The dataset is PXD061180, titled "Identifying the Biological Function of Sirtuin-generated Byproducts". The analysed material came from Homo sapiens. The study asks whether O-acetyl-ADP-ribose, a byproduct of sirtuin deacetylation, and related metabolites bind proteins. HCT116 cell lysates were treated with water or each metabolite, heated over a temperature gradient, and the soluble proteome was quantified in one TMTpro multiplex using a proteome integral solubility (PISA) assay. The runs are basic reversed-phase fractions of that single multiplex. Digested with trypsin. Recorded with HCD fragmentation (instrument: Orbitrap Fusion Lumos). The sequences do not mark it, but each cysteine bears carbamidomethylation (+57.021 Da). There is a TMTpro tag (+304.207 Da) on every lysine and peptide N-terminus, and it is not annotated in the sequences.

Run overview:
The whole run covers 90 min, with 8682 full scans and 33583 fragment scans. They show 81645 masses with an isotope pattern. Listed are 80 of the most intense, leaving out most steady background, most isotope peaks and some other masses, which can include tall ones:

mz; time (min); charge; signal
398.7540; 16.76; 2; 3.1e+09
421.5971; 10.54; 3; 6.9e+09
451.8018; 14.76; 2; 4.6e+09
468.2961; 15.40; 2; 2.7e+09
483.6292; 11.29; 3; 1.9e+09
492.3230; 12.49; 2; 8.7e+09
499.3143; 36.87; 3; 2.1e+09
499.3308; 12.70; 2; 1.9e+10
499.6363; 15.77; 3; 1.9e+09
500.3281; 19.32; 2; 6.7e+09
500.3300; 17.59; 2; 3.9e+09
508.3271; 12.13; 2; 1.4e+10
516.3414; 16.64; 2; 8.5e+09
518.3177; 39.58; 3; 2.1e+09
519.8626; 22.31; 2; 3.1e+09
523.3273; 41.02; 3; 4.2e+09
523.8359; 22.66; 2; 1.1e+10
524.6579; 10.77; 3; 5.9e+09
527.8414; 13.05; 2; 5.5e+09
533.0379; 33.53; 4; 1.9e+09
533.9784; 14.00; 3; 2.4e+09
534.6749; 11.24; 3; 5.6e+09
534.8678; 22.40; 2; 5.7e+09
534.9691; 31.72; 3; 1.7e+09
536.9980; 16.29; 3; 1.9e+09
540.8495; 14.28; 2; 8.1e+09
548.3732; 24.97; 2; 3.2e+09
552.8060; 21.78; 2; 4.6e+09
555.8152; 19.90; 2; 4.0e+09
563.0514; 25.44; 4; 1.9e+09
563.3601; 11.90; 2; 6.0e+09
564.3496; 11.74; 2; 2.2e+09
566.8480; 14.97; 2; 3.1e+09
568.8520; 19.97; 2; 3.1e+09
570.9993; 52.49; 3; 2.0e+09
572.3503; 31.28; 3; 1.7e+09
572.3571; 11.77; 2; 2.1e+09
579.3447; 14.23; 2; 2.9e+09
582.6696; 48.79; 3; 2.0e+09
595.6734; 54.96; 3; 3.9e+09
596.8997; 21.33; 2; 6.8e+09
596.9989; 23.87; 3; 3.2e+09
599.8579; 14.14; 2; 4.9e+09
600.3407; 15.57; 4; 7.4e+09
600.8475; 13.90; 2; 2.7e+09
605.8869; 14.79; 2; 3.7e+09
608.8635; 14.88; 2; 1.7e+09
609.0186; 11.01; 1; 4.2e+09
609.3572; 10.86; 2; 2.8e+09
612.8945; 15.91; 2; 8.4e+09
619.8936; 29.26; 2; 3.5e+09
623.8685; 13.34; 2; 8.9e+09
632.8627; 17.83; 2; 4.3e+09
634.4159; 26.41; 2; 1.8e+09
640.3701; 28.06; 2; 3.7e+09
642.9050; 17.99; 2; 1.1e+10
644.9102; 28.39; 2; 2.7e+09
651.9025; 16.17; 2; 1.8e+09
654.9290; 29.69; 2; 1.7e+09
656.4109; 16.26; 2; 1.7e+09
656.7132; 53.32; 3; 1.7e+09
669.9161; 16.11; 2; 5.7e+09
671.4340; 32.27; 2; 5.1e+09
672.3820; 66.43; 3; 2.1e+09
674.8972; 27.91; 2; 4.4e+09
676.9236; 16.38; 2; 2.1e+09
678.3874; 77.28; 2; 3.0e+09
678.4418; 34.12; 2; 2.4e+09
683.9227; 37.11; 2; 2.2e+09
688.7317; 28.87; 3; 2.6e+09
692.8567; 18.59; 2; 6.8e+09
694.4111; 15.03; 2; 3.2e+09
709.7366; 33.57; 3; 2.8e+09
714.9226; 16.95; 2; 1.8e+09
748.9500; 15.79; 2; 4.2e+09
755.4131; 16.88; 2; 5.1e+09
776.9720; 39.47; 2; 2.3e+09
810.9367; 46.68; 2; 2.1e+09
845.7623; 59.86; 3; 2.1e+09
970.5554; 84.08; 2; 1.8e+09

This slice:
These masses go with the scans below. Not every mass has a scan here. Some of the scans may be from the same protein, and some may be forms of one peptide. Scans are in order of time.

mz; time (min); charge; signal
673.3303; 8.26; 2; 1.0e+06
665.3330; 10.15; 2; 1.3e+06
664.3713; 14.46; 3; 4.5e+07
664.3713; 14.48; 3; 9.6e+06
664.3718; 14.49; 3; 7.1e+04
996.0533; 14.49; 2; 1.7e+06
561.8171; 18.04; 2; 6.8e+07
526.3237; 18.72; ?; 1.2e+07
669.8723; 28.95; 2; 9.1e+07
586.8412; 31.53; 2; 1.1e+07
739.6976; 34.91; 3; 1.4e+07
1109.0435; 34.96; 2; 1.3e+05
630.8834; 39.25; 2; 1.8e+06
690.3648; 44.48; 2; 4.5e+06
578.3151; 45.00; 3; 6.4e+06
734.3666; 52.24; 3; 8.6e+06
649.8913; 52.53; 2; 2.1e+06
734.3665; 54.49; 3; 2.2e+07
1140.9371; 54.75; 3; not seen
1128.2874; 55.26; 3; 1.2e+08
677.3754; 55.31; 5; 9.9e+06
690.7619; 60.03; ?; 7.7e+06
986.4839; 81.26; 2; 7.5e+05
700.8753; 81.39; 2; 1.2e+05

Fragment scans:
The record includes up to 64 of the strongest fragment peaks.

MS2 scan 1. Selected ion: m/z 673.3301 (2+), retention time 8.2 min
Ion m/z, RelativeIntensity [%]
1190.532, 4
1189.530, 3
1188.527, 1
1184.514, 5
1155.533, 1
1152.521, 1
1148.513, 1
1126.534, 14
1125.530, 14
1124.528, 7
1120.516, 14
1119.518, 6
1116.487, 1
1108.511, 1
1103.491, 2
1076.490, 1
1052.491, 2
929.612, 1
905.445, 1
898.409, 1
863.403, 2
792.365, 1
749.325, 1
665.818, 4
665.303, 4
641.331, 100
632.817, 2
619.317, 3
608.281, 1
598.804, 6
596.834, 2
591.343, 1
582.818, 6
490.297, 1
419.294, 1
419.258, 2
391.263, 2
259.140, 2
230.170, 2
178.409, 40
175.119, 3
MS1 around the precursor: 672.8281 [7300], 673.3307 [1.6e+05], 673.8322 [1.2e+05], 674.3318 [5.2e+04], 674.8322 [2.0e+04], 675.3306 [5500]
Fragment matches: 175.119 y1 +R; 608.281 y5; 419.258 b1 +N; 490.297 b2 +A; 591.343 b3 +T; 898.409 b5 +M(ox)C; 259.140 y2-NH3; 792.365 y7-CH4SO; 863.403 y8-CH4SO; 905.445 b6-CH4SO; 1052.491 b7-H2O; 391.263 a1; 641.331 parent-CH4SO++
Ranking:
1) NATM(ox)CATTR	85%
2) other	15%

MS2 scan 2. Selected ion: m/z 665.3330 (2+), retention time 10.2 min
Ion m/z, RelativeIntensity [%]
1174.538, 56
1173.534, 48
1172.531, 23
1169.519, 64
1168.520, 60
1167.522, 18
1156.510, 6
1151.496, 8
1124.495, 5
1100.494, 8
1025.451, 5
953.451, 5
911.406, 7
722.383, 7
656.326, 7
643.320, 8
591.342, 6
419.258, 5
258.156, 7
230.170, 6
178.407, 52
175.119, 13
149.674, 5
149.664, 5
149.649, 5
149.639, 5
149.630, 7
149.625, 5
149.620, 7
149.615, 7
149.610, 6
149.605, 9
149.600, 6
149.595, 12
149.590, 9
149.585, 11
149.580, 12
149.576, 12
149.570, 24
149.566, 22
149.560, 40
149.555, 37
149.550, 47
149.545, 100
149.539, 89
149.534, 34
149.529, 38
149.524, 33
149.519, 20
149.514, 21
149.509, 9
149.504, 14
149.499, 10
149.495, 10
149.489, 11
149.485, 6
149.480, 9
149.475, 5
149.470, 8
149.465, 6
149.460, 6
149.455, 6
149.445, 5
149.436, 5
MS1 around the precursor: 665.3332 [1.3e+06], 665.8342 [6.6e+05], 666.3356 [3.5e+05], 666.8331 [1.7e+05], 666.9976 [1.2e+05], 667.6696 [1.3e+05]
Against scan 1, this peptide measures about 15.99 Da lighter. Shared peaks include that scan's b1, b3 and y1.
Fragment matches: 175.119 y1 +R; 911.406 y8; 419.258 b1 +N; 591.342 b3 +AT; 722.383 b4 +M; 953.451 b6 +CA; 258.156 y2-H2O; 656.326 parent-H2O++
Ranking:
1) NATMCATTR	70%
2) other	30%

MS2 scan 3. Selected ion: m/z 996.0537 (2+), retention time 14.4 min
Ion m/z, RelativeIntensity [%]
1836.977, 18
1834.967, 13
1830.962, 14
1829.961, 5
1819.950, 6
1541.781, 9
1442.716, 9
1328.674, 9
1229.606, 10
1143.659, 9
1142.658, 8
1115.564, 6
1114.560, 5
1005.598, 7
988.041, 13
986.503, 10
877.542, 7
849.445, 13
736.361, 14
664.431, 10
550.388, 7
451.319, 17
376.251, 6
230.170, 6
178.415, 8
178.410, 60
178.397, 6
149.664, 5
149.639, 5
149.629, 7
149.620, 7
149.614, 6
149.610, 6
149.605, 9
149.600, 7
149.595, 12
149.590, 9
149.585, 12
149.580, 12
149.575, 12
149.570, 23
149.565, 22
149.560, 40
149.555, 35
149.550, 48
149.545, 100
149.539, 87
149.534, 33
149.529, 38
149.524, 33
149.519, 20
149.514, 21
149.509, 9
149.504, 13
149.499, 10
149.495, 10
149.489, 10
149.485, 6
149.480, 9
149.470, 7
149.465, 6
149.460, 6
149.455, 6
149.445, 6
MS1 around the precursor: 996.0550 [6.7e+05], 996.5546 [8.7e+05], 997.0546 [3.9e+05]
Fragment matches: 451.319 y1 +K; 550.388 y2 +V; 664.431 y3 +N; 877.542 y5 +NV; 1005.598 y6 +Q; 1142.658 y7 +H; 376.251 b1 +A; 736.361 b4 +CAE; 849.445 b5 +L; 986.503 b6 +H; 1114.560 b7 +Q; 1115.564 b7 M+1; 1143.659 y7 M+1
Ranking:
1) ACAELHQNVNVK	90%

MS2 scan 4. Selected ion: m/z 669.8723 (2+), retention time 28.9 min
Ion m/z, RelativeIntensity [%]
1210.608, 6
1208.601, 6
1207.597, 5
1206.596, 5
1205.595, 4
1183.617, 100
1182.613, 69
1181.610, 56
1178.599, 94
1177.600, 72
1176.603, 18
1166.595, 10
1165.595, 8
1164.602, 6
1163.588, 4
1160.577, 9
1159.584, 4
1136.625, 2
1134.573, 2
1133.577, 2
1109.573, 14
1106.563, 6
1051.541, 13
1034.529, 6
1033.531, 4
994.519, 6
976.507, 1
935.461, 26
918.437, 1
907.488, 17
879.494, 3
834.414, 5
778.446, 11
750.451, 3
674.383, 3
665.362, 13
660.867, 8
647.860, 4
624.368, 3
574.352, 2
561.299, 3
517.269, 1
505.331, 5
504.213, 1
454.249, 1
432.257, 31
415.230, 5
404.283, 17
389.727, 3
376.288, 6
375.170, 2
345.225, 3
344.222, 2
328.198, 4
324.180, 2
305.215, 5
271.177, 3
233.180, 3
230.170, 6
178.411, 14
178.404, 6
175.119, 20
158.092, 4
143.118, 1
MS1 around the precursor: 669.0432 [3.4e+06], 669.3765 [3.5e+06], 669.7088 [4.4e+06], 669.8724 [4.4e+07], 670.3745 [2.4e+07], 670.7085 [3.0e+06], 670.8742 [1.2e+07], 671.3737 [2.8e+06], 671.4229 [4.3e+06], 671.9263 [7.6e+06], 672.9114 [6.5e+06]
Fragment matches: 175.119 y1 +R; 345.225 y3 +GL; 432.257 y4 +S; 561.299 y5 +E; 674.383 y6 +L; 834.414 y7 +C; 935.461 y8 +T; 404.283 b1 +V; 505.331 b2 +T; 665.362 b3 +C; 778.446 b4 +L; 907.488 b5 +E; 994.519 b6 +S; 1051.541 b7 +G; 158.092 y1-NH3; 271.177 y2-NH3; 328.198 y3-NH3; 415.230 y4-NH3; 918.437 y8-NH3; 976.507 b6-H2O; 1033.531 b7-H2O; 376.288 a1; 750.451 a4; 879.494 a5; 660.867 parent-H2O++; 375.170 TCL internal; 504.213 TCLE internal; 305.215 tag ion
Ranking:
1) VTCLESGLR	99%

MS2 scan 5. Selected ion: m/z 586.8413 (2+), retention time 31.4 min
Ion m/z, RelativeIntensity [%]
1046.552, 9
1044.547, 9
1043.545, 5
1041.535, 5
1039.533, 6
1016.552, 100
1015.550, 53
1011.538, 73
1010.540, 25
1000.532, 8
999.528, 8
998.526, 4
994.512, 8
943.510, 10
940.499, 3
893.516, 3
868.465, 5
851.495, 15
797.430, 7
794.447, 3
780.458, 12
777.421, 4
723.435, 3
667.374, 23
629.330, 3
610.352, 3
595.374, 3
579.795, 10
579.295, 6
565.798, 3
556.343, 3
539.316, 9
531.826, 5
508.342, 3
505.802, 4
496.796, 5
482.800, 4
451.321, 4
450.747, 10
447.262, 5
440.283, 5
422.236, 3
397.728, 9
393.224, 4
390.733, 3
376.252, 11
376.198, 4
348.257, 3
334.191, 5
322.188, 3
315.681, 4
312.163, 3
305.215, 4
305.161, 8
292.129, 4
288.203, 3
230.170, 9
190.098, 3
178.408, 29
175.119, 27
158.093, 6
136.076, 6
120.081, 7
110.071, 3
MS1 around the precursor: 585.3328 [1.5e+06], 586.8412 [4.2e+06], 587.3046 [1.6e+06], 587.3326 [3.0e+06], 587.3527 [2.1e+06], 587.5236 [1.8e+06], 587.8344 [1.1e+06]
Fragment matches: 175.119 y1 +R; 322.188 y2 +F; 393.224 y3 +A; 797.430 y6 +YQL; 376.252 b1 +A; 539.316 b2 +Y; 667.374 b3 +Q; 780.458 b4 +L; 851.495 b5 +A; 158.093 y1-NH3; 305.161 y2-NH3; 376.198 y3-NH3; 348.257 a1; 120.081 Imm-F; 136.076 Imm-Y; 305.215 tag ion
Ranking:
1) AYQLAFR	99%

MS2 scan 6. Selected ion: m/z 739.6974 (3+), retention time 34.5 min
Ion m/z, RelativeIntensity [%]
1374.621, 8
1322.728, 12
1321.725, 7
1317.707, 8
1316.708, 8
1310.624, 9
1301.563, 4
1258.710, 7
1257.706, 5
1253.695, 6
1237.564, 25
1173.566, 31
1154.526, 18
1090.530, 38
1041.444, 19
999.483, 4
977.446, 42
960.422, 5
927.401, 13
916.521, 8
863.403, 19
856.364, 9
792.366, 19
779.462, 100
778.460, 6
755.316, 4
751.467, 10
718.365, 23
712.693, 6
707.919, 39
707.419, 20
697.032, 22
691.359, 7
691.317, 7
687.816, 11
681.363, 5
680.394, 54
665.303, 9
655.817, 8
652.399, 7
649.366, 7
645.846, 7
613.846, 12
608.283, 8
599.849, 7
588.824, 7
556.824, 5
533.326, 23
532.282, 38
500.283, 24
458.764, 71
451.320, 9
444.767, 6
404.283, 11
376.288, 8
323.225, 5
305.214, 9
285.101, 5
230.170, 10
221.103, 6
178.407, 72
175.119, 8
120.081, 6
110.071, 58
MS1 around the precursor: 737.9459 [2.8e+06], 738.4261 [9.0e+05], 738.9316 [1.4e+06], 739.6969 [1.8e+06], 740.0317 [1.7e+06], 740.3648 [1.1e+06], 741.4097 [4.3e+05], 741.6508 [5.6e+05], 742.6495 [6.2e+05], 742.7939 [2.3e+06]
Fragment matches: 175.119 y1 +R; 608.283 y5; 755.316 y6 +M(ox); 856.364 y7 +T; 927.401 y8 +A; 1041.444 y9 +N; 1154.526 y10 +L; 1301.563 y11 +M(ox); 404.283 b1 +V; 533.326 b2 +E; 680.394 b3 +F; 779.462 b4 +V; 916.521 b5 +H; 458.764 b5++; 532.282 b6++ +M(ox); 588.824 b7++ +L; 645.846 b8++ +N; 681.363 b9++ +A; 691.317 y6-CH4SO; 792.366 y7-CH4SO; 863.403 y8-CH4SO; 977.446 y9-CH4SO; 1090.530 y10-CH4SO; 1237.564 y11-CH4SO; 1374.621 y12-CH4SO; 376.288 a1; 652.399 a3; 751.467 a4; 718.365 parent-CH4SO+++; 285.101 HM(ox) internal; 110.071 Imm-H; 120.081 Imm-F; 305.214 tag ion
Ranking:
1) VEFVHM(ox)LNATM(ox)CATTR	99%

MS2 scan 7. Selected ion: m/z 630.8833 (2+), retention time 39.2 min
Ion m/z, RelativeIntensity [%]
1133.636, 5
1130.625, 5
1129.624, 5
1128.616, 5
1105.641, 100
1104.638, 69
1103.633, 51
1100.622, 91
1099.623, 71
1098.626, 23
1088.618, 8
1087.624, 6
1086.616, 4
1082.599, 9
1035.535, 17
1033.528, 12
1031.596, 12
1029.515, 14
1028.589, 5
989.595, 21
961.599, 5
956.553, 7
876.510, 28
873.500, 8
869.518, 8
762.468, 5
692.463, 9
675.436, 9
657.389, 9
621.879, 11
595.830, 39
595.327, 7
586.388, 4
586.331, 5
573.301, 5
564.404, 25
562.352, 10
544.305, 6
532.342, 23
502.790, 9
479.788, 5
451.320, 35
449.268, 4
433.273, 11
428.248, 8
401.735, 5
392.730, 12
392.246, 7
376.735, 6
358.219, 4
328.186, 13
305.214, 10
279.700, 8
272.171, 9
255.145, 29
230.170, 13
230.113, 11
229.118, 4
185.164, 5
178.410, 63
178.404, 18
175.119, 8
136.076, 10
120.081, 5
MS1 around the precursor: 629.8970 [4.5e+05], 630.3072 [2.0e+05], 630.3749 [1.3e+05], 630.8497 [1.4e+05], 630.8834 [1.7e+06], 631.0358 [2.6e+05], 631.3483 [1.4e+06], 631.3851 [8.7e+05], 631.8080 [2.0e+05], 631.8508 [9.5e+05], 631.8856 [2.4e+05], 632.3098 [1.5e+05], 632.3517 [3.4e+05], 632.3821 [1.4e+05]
Fragment matches: 175.119 y1 +R; 272.171 y2 +P; 586.331 y6; 869.518 y9 +GLL; 392.246 b1 +S; 449.268 b2 +G; 562.352 b3 +L; 675.436 b4 +L; 762.468 b5 +S; 876.510 b7 +GG; 989.595 b8 +L; 255.145 y2-NH3; 961.599 a8; 621.879 parent-H2O++; 305.214 tag ion
Ranking:
1) SGLLSGGLPR	90%

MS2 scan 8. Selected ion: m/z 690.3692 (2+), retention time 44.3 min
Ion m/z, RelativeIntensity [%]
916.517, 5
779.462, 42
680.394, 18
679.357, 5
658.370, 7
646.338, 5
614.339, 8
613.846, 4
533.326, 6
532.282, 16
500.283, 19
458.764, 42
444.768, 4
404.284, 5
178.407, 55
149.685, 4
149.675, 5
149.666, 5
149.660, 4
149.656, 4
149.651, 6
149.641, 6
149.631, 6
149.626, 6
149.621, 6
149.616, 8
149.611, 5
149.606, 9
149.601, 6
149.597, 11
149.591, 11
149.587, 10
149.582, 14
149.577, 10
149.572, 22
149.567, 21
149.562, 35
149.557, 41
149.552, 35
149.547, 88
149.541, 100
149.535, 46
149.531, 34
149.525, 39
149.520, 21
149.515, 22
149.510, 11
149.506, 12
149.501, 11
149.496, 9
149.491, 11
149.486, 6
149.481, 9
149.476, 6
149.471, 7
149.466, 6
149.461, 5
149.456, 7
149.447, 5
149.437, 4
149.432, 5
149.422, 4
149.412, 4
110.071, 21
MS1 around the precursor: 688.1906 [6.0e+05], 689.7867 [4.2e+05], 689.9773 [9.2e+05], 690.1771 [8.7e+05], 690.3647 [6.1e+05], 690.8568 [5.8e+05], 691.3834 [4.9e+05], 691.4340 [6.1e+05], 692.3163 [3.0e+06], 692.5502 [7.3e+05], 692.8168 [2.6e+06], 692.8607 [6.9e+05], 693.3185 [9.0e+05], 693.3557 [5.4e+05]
Against scan 6, this peptide measures about 837.35 Da lighter. Shared peaks include that scan's b1, b2, b3, b4, b5, b5++ and b6++.
Fragment matches: 404.284 b1 +V; 533.326 b2 +E; 680.394 b3 +F; 779.462 b4 +V; 916.517 b5 +H; 458.764 b5++; 532.282 b6++ +M(ox); 658.370 parent-CH4SO++; 110.071 Imm-H
Ranking:
1) VEFVHM(ox)LNA	98%

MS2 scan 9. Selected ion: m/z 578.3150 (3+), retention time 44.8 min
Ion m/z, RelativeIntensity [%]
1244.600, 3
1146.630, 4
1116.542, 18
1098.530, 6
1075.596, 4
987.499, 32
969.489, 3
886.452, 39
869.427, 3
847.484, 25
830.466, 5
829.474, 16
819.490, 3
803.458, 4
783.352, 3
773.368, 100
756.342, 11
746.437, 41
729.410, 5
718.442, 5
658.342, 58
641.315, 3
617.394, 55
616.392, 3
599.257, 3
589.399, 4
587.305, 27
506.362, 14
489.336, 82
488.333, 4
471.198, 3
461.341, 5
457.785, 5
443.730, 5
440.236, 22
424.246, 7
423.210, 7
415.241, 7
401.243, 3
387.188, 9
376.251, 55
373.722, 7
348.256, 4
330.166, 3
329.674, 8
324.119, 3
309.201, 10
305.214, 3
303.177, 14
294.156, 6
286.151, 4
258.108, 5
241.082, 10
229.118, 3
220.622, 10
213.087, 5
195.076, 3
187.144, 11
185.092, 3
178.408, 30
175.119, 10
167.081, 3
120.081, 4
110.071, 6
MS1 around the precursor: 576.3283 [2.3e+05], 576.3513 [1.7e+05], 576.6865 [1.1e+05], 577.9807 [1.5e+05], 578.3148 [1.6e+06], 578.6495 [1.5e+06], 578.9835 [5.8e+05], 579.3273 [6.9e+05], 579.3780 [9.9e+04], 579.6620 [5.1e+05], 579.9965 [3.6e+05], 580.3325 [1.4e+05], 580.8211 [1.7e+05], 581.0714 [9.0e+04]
Fragment matches: 175.119 y1 +R; 303.177 y2 +Q; 440.236 y3 +H; 220.622 y3++; 587.305 y4 +F; 294.156 y4++; 658.342 y5 +A; 329.674 y5++; 773.368 y6 +D; 387.188 y6++; 886.452 y7 +I; 443.730 y7++; 987.499 y8 +T; 1116.542 y9 +E; 1244.600 y10 +Q; 376.251 b1 +A; 489.336 b2 +L; 617.394 b3 +Q; 746.437 b4 +E; 847.484 b5 +T; 1075.596 b7 +ID; 1146.630 b8 +A; 286.151 y2-NH3; 423.210 y3-NH3; 641.315 y5-NH3; 756.342 y6-NH3; 869.427 y7-NH3; 969.489 y8-H2O; 1098.530 y9-H2O; 729.410 b4-NH3; 829.474 b5-H2O; 348.256 a1; 461.341 a2; 589.399 a3; 718.442 a4; 819.490 a5; 229.118 ID internal; 258.108 QE internal; 330.166 TID internal; 471.198 DAFH internal; 110.071 Imm-H; 120.081 Imm-F; 305.214 tag ion
Ranking:
1) ALQETIDAFHQR	99%

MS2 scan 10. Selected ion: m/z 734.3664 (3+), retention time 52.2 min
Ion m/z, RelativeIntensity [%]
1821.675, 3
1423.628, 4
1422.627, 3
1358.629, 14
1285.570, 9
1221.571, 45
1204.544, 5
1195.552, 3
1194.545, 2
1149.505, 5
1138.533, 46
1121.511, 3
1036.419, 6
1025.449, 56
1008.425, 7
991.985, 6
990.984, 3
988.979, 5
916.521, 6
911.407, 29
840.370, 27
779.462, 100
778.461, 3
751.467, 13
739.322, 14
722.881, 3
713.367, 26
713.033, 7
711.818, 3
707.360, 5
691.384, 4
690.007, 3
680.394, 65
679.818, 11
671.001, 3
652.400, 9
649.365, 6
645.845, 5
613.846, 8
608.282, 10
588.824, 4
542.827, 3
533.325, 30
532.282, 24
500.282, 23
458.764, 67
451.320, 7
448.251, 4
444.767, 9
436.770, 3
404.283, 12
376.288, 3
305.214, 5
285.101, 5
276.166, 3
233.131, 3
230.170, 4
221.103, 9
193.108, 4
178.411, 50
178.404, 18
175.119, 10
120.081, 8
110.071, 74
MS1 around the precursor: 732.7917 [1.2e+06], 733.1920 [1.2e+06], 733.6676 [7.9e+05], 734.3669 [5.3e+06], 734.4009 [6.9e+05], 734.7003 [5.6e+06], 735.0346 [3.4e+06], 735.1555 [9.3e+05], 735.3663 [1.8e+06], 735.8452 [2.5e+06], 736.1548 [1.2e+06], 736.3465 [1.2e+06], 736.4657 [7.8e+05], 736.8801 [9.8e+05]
Against scan 6, the neutral mass is about 15.99 Da lighter. Shared peaks include that scan's b4, b5, b5++, b6++, b7++, b8++, y1 and y5. Moved by the same mass: scan 6's y6 to 739.322, y7 to 840.370, y8 to 911.407, y9 to 1025.449, y10 to 1138.533.
Fragment matches: 175.119 y1 +R; 276.166 y2 +T; 448.251 y4 +AT; 608.282 y5 +C; 739.322 y6 +M; 840.370 y7 +T; 911.407 y8 +A; 1025.449 y9 +N; 1138.533 y10 +L; 1285.570 y11 +M(ox); 1422.627 y12 +H; 711.818 y12++; 404.283 b1 +V; 533.325 b2 +E; 680.394 b3 +F; 779.462 b4 +V; 916.521 b5 +H; 458.764 b5++; 532.282 b6++ +M(ox); 588.824 b7++ +L; 645.845 b8++ +N; 1008.425 y9-NH3; 1121.511 y10-NH3; 1221.571 y11-CH4SO; 1358.629 y12-CH4SO; 679.818 y12-CH4SO++; 722.881 b10-H2O++; 376.288 a1; 652.400 a3; 751.467 a4; 713.033 parent-CH4SO+++; 285.101 HM(ox) internal; 110.071 Imm-H; 120.081 Imm-F; 305.214 tag ion; 1423.628 y12 M+1
Ranking:
1) VEFVHM(ox)LNATMCATTR	99%

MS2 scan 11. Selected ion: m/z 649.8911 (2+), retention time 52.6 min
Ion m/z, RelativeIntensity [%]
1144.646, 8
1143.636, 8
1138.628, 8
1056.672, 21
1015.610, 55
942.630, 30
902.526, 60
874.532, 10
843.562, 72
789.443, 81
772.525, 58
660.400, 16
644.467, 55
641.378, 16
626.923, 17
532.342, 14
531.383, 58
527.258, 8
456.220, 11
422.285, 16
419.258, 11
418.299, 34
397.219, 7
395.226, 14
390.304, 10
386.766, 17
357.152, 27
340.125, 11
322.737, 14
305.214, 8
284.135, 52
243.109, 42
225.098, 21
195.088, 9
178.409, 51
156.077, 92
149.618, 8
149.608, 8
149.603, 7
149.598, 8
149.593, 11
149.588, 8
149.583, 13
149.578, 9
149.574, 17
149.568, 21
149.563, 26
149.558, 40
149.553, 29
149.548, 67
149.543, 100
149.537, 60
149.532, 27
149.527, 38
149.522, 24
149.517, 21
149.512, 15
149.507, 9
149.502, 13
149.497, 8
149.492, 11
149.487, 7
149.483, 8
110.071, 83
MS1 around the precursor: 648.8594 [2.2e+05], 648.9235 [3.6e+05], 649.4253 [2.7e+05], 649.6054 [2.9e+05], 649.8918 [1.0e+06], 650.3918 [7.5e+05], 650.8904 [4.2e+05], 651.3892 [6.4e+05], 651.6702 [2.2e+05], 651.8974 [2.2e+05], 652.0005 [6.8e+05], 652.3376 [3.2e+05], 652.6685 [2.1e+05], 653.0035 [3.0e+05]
Fragment matches: 156.077 y1 +H; 243.109 y2 +S; 456.220 y5 +GGV; 527.258 y6 +A; 418.299 b1 +I; 772.525 b5; 843.562 b6 +A; 1056.672 b9 +GGV; 225.098 y2-H2O; 390.304 a1; 641.378 parent-NH3++; 110.071 Imm-H; 305.214 tag ion
Ranking:
1) IVLAAAGGVSH	95%

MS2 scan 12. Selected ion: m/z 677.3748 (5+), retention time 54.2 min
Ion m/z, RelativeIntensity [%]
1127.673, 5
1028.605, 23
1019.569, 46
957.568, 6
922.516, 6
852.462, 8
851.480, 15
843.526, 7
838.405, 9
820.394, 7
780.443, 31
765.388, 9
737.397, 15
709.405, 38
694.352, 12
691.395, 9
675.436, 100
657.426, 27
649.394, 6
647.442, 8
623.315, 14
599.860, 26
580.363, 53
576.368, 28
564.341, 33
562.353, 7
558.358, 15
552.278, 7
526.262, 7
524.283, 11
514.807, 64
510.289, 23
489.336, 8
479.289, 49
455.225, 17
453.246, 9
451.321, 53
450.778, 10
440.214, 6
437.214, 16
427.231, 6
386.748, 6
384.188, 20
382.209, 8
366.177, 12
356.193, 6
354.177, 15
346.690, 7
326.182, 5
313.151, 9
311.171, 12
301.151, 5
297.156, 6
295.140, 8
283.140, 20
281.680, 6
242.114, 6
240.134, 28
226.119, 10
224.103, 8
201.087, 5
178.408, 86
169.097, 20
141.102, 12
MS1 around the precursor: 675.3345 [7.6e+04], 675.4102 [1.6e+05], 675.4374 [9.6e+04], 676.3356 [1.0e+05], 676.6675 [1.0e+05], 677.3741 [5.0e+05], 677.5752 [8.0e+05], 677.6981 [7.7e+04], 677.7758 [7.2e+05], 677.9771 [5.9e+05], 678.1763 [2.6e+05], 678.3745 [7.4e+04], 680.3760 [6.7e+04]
Fragment matches: 451.321 y1 +K; 580.363 y2 +E; 709.405 y3 +E; 780.443 y4 +A; 851.480 y5 +A; 922.516 y6 +A; 1019.569 y7 +P; 510.289 y7++; 737.397 y13++; 489.336 b2 +LA; 576.368 b3 +S; 675.436 b4 +V; 843.526 b6 +PA; 957.568 b8 +GG; 1028.605 b9 +A; 1127.673 b10 +V; 562.353 y2-H2O; 281.680 y2-H2O++; 691.395 y3-H2O; 346.690 y3-NH3++; 382.209 y4-NH3++; 453.246 y6-NH3++; 558.358 b3-H2O; 657.426 b4-H2O; 647.442 a4; 141.102 PA-CO internal; 169.097 PA internal; 201.087 AE internal; 224.103 PGS-H2O internal; 226.119 PAG internal; 240.134 AAP internal; 242.114 PGS internal; 283.140 PAGG internal; 297.156 AAPG internal; 311.171 AAPA internal; 313.151 APGS internal; 354.177 PAGGA internal; 384.188 PGSAA internal; 440.214 PAAAE internal; 455.225 PAAGSA internal
Ranking:
1) LASVPAGGAVAVSAAPGSAAPAAGSAPAAAEEK	90%

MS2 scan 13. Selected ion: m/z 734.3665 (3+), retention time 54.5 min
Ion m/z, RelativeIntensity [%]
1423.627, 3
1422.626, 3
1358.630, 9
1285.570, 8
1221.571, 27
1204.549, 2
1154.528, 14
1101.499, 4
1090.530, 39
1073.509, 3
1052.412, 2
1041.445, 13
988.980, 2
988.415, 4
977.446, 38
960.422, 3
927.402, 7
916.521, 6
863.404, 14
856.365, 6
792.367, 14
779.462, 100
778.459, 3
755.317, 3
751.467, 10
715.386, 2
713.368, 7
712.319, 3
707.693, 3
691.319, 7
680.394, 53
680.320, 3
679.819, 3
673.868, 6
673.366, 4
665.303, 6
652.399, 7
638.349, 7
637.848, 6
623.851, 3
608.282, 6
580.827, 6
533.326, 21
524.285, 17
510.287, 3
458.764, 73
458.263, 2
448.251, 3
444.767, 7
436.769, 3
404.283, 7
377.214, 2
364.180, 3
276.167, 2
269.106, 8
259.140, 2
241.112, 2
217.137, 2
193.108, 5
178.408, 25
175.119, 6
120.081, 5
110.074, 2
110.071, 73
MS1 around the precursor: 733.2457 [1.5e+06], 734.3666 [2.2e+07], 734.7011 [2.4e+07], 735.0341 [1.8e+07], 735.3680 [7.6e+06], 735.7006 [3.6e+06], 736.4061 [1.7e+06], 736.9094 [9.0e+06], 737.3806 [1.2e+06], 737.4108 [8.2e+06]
Same precursor as scan 10, but 2 min later. A modification may sit on another residue here, which would move the fragments between the two sites. Recurring here: that scan's b5, b5++, y1, y2, y4, y5, y11 and y12.
Fragment matches: 175.119 y1 +R; 276.167 y2 +T; 377.214 y3 +T; 448.251 y4 +A; 608.282 y5 +C; 755.317 y6 +M(ox); 856.365 y7 +T; 927.402 y8 +A; 1041.445 y9 +N; 1154.528 y10 +L; 1285.570 y11 +M; 1422.626 y12 +H; 404.283 b1 +V; 533.326 b2 +E; 680.394 b3 +F; 779.462 b4 +V; 916.521 b5 +H; 458.764 b5++; 524.285 b6++ +M; 580.827 b7++ +L; 637.848 b8++ +N; 673.366 b9++ +A; 259.140 y2-NH3; 691.319 y6-CH4SO; 792.367 y7-CH4SO; 863.404 y8-CH4SO; 977.446 y9-CH4SO; 1090.530 y10-CH4SO; 1221.571 y11-CH4SO; 1358.630 y12-CH4SO; 652.399 a3; 751.467 a4; 241.112 HM-CO internal; 269.106 HM internal; 110.071 Imm-H; 120.081 Imm-F; 638.349 b8++ M+1; 673.868 b9++ M+1; 1423.627 y12 M+1
Ranking:
1) VEFVHMLNATM(ox)CATTR	99%

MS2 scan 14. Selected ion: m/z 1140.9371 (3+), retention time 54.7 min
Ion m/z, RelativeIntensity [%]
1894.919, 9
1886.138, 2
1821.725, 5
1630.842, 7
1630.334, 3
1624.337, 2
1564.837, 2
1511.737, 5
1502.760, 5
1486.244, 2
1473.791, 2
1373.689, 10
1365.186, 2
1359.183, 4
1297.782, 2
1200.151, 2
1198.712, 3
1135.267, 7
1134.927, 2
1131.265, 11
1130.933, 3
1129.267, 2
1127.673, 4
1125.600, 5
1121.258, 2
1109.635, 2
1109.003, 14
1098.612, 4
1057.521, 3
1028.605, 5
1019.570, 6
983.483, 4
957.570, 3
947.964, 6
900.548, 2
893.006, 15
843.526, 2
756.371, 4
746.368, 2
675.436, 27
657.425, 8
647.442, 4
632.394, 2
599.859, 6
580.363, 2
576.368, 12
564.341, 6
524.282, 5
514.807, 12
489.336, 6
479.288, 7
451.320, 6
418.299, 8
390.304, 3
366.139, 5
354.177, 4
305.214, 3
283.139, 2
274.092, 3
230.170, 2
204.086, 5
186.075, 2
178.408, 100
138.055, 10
Against scan 12, this peptide measures about 37.95 Da heavier. The peaks in common include that scan's b3, b4, b6, b8, b9, b10, y1 and y2. Shifted by that mass, divided by the ion's charge: scan 12's y7 to 1057.521, y13++ to 756.371.
Fragment matches: 451.320 y1 +K; 580.363 y2 +E; 1057.521 y7; 1511.737 y13; 756.371 y13++; 1894.919 y18; 947.964 y18++; 983.483 y19++ +A; 1373.689 y29++; 418.299 b1 +L; 489.336 b2 +A; 576.368 b3 +S; 675.436 b4 +V; 843.526 b6 +PA; 900.548 b7 +G; 957.570 b8 +G; 1028.605 b9 +A; 1127.673 b10 +V; 1198.712 b11 +A; 1297.782 b12 +V; 1365.186 y29-NH3++; 657.425 b4-H2O; 390.304 a1; 647.442 a4; 1134.927 parent-H2O+++; 1135.267 parent-NH3+++; 283.139 PAGG internal; 354.177 PAGGA internal; 305.214 tag ion
Ranking:
1) LASVPAGGAVAVSAAPGSAAPAAGSAPAAAEEK with a calcium ion in place of two protons (+37.947 Da) (unlocalised)	90%

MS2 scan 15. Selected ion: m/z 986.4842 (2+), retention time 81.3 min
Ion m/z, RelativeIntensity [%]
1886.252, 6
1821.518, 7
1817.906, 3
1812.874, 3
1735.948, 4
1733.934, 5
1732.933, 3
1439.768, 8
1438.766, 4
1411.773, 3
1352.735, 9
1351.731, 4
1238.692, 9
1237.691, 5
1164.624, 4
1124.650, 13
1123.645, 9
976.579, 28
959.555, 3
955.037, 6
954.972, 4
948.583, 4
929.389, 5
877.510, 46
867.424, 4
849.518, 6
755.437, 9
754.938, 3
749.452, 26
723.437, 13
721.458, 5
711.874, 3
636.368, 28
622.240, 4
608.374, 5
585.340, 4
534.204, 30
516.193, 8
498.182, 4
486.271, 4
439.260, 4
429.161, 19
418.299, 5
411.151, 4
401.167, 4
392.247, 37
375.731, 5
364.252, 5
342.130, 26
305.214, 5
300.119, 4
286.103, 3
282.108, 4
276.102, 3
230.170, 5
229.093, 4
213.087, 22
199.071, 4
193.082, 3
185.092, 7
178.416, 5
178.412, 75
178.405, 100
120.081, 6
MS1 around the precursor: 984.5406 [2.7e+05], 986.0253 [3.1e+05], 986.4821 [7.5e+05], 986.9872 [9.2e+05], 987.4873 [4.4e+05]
Fragment matches: 193.082 y2 +SS; 534.204 y5 +PDE; 392.247 b1 +S; 636.368 b3 +PF; 749.452 b4 +L; 877.510 b5 +Q; 976.579 b6 +V; 1123.645 b7 +F; 1237.691 b8 +N; 1351.731 b9 +N; 1438.766 b10 +S; 516.193 y5-H2O; 959.555 b6-NH3; 364.252 a1; 608.374 a3; 721.458 a4; 849.518 a5; 948.583 a6; 282.108 SPD-H2O internal; 300.119 SPD internal; 342.130 PDE internal; 429.161 SPDE internal; 486.271 PFLQ internal; 585.340 PFLQV internal; 120.081 Imm-F; 305.214 tag ion
Ranking:
1) SPFLQVFNNSPDESS	99%

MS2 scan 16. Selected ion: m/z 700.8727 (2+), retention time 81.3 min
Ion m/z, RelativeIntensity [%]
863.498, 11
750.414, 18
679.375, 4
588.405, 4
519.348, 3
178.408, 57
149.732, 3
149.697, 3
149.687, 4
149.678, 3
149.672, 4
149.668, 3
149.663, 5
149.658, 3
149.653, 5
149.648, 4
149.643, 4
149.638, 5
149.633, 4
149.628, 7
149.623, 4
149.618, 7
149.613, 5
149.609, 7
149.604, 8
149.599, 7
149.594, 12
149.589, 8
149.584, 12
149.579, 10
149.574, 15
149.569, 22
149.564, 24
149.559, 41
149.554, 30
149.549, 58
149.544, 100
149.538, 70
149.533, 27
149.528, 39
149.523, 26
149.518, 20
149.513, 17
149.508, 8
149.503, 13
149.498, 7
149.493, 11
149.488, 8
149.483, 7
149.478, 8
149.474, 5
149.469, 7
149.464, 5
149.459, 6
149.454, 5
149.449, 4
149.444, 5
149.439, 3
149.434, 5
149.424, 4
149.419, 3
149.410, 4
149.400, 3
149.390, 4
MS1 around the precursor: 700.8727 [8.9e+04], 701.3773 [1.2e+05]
Fragment matches: -
Ranking: no reliable match

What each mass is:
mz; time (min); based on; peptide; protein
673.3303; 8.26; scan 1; NATM(ox)CATTR; SARS1
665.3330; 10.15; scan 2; NATMCATTR (uncertain); SARS1, if the peptide is right
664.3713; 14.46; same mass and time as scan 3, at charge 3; ACAELHQNVNVK; VPS35
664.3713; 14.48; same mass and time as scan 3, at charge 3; ACAELHQNVNVK; VPS35
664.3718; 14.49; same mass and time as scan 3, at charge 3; ACAELHQNVNVK; VPS35
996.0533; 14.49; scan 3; ACAELHQNVNVK; VPS35
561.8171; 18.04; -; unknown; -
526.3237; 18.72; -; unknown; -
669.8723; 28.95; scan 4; VTCLESGLR; PMPCB
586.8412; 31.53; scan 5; AYQLAFR; VPS35
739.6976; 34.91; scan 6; VEFVHM(ox)LNATM(ox)CATTR; SARS1
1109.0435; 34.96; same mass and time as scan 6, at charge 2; VEFVHM(ox)LNATM(ox)CATTR; SARS1
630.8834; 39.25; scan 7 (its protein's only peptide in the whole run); SGLLSGGLPR; B4GALT7 (rests on one peptide)
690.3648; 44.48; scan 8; VEFVHM(ox)LNA; SARS1
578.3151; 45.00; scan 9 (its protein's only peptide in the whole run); ALQETIDAFHQR; FGD4 (rests on one peptide)
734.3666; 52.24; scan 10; VEFVHM(ox)LNATMCATTR; SARS1
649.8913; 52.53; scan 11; IVLAAAGGVSH; PMPCB
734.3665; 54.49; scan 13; VEFVHMLNATM(ox)CATTR; SARS1
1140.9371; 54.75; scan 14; LASVPAGGAVAVSAAPGSAAPAAGSAPAAAEEK with a calcium ion in place of two protons (+37.947 Da); the site is not settled; RPLP2
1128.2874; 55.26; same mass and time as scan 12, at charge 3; LASVPAGGAVAVSAAPGSAAPAAGSAPAAAEEK; RPLP2
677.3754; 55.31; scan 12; LASVPAGGAVAVSAAPGSAAPAAGSAPAAAEEK; RPLP2
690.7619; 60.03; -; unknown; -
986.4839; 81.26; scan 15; SPFLQVFNNSPDESS; SEC23B
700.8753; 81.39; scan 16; unknown; -

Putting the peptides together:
- Scans 1, 6, 8, 10 and 13: 3 peptides of Serine--tRNA ligase, cytoplasmic (SARS1, P49591). These scans cover residues 420-435 of its 514 residues. Scan 2 may belong here too.
- Scans 3 and 5: 2 peptides of Vacuolar protein sorting-associated protein 35 (VPS35, Q96QK1). These scans cover residues 285-296 and 536-542 of its 796 residues.
- Scans 4 and 11: 2 peptides of Mitochondrial-processing peptidase subunit beta (PMPCB, O75439). These scans cover residues 60-68 and 239-249 of its 489 residues.